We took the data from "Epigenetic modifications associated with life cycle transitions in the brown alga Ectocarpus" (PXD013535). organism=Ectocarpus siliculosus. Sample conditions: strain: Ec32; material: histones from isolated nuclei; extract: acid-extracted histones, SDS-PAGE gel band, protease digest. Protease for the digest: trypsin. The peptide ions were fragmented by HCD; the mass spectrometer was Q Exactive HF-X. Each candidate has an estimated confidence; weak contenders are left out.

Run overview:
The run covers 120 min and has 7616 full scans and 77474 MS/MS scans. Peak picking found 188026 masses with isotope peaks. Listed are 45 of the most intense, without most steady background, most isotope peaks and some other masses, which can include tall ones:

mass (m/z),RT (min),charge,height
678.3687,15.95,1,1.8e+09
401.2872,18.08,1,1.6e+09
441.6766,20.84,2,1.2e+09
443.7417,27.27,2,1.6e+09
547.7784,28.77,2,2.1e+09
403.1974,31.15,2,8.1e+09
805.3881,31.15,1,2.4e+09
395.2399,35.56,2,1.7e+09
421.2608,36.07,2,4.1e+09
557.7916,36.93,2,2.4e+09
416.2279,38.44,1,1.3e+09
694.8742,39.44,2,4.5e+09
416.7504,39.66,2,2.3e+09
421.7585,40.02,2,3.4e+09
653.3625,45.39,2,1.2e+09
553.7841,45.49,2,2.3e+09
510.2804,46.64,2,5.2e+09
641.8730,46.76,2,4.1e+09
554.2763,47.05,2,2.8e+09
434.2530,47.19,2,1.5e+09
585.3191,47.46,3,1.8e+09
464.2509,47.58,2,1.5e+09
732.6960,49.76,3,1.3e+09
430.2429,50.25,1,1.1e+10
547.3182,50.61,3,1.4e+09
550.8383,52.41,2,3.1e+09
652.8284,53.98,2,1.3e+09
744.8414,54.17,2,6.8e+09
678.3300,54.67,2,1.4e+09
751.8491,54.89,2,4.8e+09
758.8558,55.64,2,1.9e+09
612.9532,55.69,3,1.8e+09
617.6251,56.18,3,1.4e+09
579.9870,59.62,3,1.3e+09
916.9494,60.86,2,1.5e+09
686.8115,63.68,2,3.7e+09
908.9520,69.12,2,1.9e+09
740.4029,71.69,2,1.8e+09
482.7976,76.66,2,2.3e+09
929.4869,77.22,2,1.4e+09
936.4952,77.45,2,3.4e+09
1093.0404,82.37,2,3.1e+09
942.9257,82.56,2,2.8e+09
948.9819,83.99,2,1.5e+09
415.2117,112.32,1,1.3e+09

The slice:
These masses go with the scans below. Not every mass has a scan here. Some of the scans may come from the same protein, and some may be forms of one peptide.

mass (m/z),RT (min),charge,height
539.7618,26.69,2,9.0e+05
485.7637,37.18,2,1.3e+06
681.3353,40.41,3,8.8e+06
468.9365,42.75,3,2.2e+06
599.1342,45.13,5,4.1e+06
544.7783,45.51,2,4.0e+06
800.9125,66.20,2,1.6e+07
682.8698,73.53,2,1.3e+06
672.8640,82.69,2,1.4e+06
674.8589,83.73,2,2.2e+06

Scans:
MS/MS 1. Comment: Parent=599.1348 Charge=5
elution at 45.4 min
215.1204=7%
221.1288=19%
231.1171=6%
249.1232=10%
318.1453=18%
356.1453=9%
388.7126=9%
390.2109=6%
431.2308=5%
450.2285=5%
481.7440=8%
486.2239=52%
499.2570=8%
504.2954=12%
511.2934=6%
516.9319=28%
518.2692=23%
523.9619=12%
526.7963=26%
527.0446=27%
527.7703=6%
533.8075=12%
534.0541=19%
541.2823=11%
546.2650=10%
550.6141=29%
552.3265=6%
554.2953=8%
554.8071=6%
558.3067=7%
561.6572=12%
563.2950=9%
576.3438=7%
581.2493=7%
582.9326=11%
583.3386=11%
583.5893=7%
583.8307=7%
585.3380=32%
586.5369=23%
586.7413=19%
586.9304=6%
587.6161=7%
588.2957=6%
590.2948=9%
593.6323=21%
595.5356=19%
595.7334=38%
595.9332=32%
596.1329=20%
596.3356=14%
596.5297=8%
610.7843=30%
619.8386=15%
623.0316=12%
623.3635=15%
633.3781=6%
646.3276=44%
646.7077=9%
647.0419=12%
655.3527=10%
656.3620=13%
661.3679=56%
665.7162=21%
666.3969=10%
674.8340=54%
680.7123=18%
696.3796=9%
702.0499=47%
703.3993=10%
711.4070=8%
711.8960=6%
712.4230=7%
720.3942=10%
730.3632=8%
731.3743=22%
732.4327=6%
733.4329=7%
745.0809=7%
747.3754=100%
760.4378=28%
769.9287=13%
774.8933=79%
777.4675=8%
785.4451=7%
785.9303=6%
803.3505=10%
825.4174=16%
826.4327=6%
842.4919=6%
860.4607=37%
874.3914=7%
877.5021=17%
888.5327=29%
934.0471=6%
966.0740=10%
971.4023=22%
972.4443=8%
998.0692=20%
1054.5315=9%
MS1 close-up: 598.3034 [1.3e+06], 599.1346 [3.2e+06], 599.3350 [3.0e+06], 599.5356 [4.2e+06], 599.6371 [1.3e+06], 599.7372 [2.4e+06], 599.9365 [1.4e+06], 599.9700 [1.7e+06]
Possible sequences: unidentified

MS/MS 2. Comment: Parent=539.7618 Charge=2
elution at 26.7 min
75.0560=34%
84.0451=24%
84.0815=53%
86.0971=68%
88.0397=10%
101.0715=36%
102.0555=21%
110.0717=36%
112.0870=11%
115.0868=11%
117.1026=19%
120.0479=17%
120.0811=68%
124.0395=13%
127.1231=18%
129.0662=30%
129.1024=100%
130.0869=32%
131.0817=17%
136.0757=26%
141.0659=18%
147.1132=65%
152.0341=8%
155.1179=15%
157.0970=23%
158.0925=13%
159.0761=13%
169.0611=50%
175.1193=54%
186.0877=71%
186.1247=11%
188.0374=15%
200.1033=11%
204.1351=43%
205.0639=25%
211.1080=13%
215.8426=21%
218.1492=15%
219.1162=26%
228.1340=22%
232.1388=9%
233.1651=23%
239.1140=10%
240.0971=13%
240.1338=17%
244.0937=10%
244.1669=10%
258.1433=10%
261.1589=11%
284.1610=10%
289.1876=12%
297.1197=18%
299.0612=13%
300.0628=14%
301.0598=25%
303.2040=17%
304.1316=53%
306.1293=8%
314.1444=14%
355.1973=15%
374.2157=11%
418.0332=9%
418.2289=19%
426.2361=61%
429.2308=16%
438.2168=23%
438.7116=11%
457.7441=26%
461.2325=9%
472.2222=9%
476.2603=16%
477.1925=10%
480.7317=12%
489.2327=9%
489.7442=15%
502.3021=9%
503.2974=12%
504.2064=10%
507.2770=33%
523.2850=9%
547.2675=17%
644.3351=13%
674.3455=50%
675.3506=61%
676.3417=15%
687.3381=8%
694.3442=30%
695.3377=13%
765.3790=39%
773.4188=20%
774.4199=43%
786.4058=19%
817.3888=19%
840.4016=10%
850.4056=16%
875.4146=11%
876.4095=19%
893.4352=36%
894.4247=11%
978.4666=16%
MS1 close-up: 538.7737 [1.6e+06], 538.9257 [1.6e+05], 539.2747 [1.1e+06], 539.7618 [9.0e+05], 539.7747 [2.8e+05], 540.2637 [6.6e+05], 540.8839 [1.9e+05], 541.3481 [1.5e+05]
Possible sequences: {"GQQAFEEAAK": "99%"}
Source protein: Uncharacterized protein (Esi_0127_0045, D7FJ58)
Matched peaks:
ion	m/z
y1	147.1132
y2	218.1492
y3	289.1876
y4	418.2289
y5	547.2675
y6	694.3442
y7	765.3790
y8	893.4352
b2	186.0877
b3	314.1444
y1-H2O	129.1024
y1-NH3	130.0869
y8-H2O	875.4146
y8-NH3	876.4095
y8-H2O^2	438.2168
y8-NH3^2	438.7116
b2-NH3	169.0611
b3-NH3	297.1197
a2	158.0925
Imm-E-H2O	84.0451
Imm-K-NH3	84.0815
Imm-Q	101.0715
Imm-E	102.0555
Imm-F	120.0811
Looks chimeric with: VGM[Oxidation]VGDAQVGK, charge 2, m/z 538.77; its peaks: b2 157.0970, y2 204.1351, y3 303.2040, b3 304.1316, y5 502.3021, y7 674.3455, y8 773.4188

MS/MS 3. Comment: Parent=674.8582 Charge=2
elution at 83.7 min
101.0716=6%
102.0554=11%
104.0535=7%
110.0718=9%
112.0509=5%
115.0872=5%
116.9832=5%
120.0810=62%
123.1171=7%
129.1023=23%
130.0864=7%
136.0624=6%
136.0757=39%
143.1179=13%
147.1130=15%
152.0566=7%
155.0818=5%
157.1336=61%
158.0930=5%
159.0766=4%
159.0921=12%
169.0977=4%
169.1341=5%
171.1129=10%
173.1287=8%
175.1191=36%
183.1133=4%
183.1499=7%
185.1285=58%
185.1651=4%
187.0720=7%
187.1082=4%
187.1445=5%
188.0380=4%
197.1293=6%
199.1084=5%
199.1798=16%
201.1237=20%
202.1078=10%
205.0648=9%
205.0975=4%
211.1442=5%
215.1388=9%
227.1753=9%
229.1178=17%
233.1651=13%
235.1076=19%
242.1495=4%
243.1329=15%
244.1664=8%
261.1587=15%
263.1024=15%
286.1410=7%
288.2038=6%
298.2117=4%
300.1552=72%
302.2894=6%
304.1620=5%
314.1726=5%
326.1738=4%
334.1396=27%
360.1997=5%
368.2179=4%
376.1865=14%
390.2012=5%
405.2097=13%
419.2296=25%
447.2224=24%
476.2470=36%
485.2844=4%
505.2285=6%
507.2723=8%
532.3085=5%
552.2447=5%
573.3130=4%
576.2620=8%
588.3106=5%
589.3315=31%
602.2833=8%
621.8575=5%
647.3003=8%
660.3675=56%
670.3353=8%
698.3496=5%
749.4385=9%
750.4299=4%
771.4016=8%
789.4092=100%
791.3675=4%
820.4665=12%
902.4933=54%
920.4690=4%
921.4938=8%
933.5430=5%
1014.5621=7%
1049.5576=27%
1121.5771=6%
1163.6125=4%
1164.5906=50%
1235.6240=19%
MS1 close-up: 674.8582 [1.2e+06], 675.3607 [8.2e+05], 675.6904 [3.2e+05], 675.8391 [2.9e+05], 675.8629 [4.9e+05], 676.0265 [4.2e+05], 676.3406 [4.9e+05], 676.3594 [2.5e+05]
Possible sequences: {"IADFLEALATER": "99%"}
Source protein: 1-aminocyclopropane-1-carboxylate synthase (ACC, D7G7B3)
Matched peaks:
ion	m/z
y1	175.1191
y2	304.1620
y3	405.2097
y4	476.2470
y5	589.3315
y6	660.3675
y7	789.4092
y8	902.4933
y9	1049.5576
y10	1164.5906
y11	1235.6240
b2	185.1285
b3	300.1552
b4	447.2224
y1-NH3	158.0930
y7-H2O	771.4016
a2	157.1336
a4	419.2296
int AD-CO	159.0766
int AD	187.0720
int LE-CO	215.1388
int FL-CO	233.1651
int DF-CO	235.1076
int LE	243.1329
int FL	261.1587
int DF	263.1024
int LEA	314.1726
int ADF	334.1396
int DFL	376.1865
int FLE	390.2012
int DFLE	505.2285
Imm-E	102.0554
Imm-F	120.0810

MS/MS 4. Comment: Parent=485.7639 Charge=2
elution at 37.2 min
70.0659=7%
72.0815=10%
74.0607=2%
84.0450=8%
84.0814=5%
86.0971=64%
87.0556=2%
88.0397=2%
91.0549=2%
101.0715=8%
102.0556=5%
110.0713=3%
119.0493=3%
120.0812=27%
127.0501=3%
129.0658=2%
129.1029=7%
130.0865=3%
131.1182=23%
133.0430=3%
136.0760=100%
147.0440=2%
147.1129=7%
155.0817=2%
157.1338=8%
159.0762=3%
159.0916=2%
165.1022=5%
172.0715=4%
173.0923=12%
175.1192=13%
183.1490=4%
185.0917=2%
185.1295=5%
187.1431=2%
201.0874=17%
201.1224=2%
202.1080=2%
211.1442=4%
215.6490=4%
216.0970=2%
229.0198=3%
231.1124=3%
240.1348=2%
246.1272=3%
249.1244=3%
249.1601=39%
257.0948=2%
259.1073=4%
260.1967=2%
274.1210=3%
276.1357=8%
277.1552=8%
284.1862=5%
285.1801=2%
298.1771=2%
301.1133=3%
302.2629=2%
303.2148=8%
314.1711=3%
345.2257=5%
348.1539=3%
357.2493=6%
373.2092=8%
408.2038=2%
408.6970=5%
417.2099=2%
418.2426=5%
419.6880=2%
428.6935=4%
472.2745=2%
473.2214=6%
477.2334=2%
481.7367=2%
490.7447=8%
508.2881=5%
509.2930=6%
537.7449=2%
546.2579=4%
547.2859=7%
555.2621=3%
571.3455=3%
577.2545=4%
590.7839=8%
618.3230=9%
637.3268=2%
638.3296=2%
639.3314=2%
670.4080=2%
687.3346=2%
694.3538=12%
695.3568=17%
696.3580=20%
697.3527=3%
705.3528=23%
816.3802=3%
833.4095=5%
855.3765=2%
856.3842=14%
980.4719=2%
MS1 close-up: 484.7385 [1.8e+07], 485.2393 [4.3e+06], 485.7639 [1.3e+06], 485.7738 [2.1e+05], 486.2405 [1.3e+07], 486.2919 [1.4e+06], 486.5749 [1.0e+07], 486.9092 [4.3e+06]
Possible sequences: {"NGEVVDPIK": "99%"}
Source protein: Uncharacterized protein (Esi_0127_0045, D7FJ58)
Matched peaks:
ion	m/z
y1	147.1129
y2	260.1967
y3	357.2493
y4	472.2745
y5	571.3455
y6	670.4080
b2	172.0715
b3	301.1133
y1-H2O	129.1029
y1-NH3	130.0865
a1	87.0556
Imm-P	70.0659
Imm-V	72.0815
Imm-E-H2O	84.0450
Imm-K-NH3	84.0814
Imm-L/I	86.0971
Imm-D	88.0397
Imm-E	102.0556
Looks chimeric with: YLAEFQSAEDRK, charge 3, m/z 486.24; its peaks: b2 277.1552, y2 303.2148, y3 418.2426, b4 477.2334, y4 547.2859, y5 618.3230, y6 705.3528, y7 833.4095, y8 980.4719

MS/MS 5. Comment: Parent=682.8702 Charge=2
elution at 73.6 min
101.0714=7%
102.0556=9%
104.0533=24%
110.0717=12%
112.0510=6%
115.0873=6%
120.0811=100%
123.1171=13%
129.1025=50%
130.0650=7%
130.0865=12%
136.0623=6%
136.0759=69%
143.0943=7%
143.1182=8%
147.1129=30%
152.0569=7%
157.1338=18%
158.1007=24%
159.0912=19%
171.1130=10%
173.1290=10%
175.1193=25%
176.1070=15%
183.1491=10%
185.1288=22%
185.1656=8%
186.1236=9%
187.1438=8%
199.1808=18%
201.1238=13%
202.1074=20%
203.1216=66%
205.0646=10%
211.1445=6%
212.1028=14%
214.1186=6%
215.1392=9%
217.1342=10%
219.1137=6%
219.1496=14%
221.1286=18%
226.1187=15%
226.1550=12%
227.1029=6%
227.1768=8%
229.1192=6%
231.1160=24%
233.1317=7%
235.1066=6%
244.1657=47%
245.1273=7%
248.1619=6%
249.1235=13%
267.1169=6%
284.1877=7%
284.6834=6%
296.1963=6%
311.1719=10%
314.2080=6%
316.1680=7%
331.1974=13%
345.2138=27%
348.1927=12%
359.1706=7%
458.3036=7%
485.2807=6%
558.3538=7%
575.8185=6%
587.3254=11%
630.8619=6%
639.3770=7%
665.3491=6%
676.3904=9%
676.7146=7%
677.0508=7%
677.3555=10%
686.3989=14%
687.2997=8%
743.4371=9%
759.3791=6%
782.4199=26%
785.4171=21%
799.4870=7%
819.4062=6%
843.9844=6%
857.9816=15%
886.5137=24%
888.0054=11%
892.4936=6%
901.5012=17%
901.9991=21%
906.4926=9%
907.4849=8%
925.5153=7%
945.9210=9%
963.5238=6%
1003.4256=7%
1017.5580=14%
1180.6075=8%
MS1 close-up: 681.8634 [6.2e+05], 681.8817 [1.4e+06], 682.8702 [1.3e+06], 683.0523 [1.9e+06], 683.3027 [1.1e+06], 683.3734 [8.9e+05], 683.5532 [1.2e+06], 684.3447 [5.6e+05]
Possible sequences: {"LAYMSLVNQLGR": "99%"}
Source protein: 1-aminocyclopropane-1-carboxylate synthase (ACC, D7G7B3)
Matched peaks:
ion	m/z
y1	175.1193
y5	587.3254
y6	686.3989
y7	799.4870
y8	886.5137
y9	1017.5580
y10	1180.6075
b2	185.1288
b3	348.1927
a2	157.1338
Imm-Q	101.0714
Imm-M	104.0533
Imm-Y	136.0759

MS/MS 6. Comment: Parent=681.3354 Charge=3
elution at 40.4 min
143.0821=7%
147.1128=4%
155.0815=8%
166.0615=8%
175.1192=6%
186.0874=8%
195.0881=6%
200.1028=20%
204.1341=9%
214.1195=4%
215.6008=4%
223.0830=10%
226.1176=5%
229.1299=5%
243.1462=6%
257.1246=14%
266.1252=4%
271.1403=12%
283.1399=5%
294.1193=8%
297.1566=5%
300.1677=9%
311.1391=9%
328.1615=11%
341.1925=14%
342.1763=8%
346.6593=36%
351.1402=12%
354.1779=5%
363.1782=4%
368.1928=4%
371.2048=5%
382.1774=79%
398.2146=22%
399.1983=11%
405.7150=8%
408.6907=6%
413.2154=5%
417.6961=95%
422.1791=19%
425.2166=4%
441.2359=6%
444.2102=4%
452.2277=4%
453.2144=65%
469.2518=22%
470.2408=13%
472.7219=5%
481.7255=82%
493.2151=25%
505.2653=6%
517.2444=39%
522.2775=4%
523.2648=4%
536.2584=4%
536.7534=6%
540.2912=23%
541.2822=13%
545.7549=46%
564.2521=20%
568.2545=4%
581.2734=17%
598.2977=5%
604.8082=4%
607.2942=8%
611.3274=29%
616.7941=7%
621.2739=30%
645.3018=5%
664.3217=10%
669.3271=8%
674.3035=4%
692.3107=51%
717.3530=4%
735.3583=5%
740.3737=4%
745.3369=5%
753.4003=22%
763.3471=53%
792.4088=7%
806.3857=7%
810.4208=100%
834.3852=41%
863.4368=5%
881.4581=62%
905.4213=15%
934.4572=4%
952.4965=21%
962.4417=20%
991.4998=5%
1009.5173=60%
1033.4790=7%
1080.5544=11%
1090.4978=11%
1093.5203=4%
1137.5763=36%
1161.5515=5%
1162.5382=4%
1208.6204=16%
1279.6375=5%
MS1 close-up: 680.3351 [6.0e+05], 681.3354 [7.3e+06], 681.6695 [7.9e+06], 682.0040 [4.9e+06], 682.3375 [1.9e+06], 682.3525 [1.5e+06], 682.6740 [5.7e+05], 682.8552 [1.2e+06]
Possible sequences: unknown

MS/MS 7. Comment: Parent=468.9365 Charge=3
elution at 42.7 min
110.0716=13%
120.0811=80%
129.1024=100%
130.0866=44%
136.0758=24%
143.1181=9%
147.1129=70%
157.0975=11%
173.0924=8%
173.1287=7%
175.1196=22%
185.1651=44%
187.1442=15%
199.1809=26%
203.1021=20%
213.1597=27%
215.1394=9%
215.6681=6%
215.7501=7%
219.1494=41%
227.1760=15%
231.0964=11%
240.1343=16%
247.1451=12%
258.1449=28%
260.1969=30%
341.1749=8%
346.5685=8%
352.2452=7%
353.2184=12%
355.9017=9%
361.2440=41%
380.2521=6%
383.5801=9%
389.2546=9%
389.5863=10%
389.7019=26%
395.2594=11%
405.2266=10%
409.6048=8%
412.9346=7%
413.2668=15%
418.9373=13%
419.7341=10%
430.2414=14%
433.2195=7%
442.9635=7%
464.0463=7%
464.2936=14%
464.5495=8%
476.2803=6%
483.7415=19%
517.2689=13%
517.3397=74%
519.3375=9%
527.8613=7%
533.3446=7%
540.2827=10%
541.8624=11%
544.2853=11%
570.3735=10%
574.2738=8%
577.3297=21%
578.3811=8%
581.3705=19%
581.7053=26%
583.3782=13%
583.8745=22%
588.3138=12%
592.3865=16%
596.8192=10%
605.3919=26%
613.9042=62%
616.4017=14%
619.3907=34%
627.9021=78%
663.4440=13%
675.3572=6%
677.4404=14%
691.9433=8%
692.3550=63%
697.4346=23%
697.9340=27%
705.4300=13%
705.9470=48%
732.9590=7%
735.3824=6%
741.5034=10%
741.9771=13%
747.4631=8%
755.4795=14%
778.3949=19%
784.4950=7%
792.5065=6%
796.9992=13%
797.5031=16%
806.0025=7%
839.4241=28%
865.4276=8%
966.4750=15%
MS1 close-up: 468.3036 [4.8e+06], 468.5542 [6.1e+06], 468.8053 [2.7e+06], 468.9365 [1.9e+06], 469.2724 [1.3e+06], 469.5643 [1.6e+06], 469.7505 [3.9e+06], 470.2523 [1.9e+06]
Possible sequences: {"VLLITSPHNPTGR": "90%"}
Source protein: 1-aminocyclopropane-1-carboxylate synthase (ACC, D7G7B3)
Matched peaks:
ion	m/z
y1	175.1196
y4	430.2414
y5	544.2853
y6^2	341.1749
y7	778.3949
y7^2	389.7019
y8	865.4276
y8^2	433.2195
y9	966.4750
y9^2	483.7415
y10^2	540.2827
y11^2	596.8192
b2	213.1597
y11-NH3^2	588.3138
a2	185.1651
Imm-H	110.0716

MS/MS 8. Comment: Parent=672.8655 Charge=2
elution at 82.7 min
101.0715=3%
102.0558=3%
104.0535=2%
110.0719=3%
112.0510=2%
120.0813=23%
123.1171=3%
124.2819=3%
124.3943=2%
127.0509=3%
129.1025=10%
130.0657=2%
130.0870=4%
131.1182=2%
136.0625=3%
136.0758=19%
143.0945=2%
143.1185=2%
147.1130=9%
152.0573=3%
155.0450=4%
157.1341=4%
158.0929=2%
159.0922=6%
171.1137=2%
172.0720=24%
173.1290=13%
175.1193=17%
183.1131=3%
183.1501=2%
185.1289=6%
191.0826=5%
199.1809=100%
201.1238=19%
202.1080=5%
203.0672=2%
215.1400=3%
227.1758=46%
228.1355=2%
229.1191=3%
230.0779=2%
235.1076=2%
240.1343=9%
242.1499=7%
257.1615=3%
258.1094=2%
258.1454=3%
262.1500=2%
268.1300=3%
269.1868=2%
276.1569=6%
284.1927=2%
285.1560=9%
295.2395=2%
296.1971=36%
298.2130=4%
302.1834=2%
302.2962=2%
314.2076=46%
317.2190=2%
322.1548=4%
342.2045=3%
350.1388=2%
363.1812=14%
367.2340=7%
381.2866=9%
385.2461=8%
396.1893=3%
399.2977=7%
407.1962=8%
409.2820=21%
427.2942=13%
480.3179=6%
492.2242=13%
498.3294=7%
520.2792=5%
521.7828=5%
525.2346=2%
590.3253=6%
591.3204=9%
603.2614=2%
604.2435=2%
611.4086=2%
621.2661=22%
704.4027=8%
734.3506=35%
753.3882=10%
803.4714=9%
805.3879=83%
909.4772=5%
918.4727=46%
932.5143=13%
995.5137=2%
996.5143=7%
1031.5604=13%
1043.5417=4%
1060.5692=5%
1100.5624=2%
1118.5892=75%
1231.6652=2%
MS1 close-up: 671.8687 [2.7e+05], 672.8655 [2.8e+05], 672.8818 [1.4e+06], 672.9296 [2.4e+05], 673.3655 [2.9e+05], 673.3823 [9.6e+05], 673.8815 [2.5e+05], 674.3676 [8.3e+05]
Possible sequences: {"GNLQEVLALMEK": "90%"}
Source protein: Uncharacterized protein (Esi_0051_0056, D7G3H3)
Matched peaks:
ion	m/z
y1	147.1130
y2	276.1569
y3	407.1962
y4	520.2792
y5	591.3204
y6	704.4027
y7	803.4714
y8	932.5143
y9	1060.5692
b2	172.0720
b3	285.1560
y1-H2O	129.1025
y1-NH3	130.0870
y2-H2O	258.1454
y9-NH3	1043.5417
y9-H2O^2	521.7828
b2-NH3	155.0450
b3-NH3	268.1300
b4-NH3	396.1893
b5-NH3	525.2346
a3	257.1615
Imm-Q	101.0715
Imm-E	102.0558
Imm-M	104.0535
Looks chimeric with: LISLIAIEEGMR, charge 2, m/z 672.88; its peaks: y1 175.1193, b2 227.1758, b3 314.2076, y3 363.1812, b4 427.2942, y4 492.2242, y5 621.2661, y6 734.3506, y7 805.3879, y8 918.4727, y9 1031.5604, y10 1118.5892

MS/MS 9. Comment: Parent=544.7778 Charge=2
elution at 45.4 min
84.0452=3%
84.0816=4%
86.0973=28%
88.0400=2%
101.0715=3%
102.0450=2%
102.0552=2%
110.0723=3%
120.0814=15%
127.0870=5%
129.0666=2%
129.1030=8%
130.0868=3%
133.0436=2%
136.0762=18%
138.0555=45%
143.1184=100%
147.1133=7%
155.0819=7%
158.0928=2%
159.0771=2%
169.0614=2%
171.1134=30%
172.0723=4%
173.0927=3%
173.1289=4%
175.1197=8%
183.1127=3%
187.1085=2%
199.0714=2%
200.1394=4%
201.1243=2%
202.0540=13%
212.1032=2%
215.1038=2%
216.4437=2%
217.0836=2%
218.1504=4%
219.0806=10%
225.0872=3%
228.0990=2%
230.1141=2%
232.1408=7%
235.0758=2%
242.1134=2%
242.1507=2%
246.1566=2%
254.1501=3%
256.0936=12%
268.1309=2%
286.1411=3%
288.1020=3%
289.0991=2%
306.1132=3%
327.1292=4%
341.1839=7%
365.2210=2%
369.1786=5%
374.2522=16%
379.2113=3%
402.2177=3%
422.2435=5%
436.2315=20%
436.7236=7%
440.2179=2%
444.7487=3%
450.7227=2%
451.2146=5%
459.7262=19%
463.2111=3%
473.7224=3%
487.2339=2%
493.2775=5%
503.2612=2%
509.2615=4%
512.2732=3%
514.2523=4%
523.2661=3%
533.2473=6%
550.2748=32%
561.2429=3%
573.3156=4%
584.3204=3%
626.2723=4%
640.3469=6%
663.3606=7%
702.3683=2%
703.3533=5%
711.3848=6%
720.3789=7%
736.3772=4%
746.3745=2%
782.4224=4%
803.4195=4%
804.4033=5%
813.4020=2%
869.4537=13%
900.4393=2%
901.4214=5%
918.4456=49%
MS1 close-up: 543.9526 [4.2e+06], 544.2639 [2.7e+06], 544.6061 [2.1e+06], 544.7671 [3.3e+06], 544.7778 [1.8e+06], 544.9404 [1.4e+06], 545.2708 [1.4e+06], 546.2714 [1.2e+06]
Possible sequences: {"AVDAASRGEGR": "25%", "other": "75%"}
Source protein: DEAD/DEAH box helicase domain-containing protein (Esi_0036_0155, D8LLG5), if the peptide is right
Matched peaks:
ion	m/z
y1	175.1197
y2	232.1408
y8	803.4195
y8^2	402.2177
y9	918.4456
y9^2	459.7262
y10^2	509.2615
b2	171.1134
b3	286.1411
y1-NH3	158.0928
y9-H2O	900.4393
y9-NH3	901.4214
y9-H2O^2	450.7227
y9-NH3^2	451.2146
b3-H2O	268.1309
a2	143.1184
int AAS-H2O	212.1032
int AAS	230.1141
Imm-E-H2O	84.0452
Imm-D	88.0400
Imm-E	102.0552

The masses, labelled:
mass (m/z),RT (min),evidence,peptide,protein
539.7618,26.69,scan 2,GQQAFEEAAK,Uncharacterized protein (D7FJ58)
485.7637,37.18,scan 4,NGEVVDPIK,Uncharacterized protein (D7FJ58)
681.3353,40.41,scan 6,unassigned,-
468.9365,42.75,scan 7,VLLITSPHNPTGR,ACC
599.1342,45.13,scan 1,unassigned,-
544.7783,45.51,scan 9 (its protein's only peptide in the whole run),AVDAASRGEGR (only a guess),"DEAD/DEAH box helicase domain-containing protein (D8LLG5), if the peptide is right (rests on one peptide)"
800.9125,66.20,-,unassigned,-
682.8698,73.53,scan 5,LAYMSLVNQLGR,ACC
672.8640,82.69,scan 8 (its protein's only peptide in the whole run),GNLQEVLALMEK,Uncharacterized protein (D7G3H3) (rests on one peptide)
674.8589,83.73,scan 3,IADFLEALATER,ACC

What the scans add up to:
- Scans 2 and 4: 2 peptides of Uncharacterized protein (Esi_0127_0045, D7FJ58). These scans cover residues 64-72 and 190-199 of its 247 residues.
- Scans 3, 5 and 7: 3 peptides of 1-aminocyclopropane-1-carboxylate synthase (ACC, D7G7B3). These scans cover residues 330-342, 470-481 and 559-570 of its 705 residues.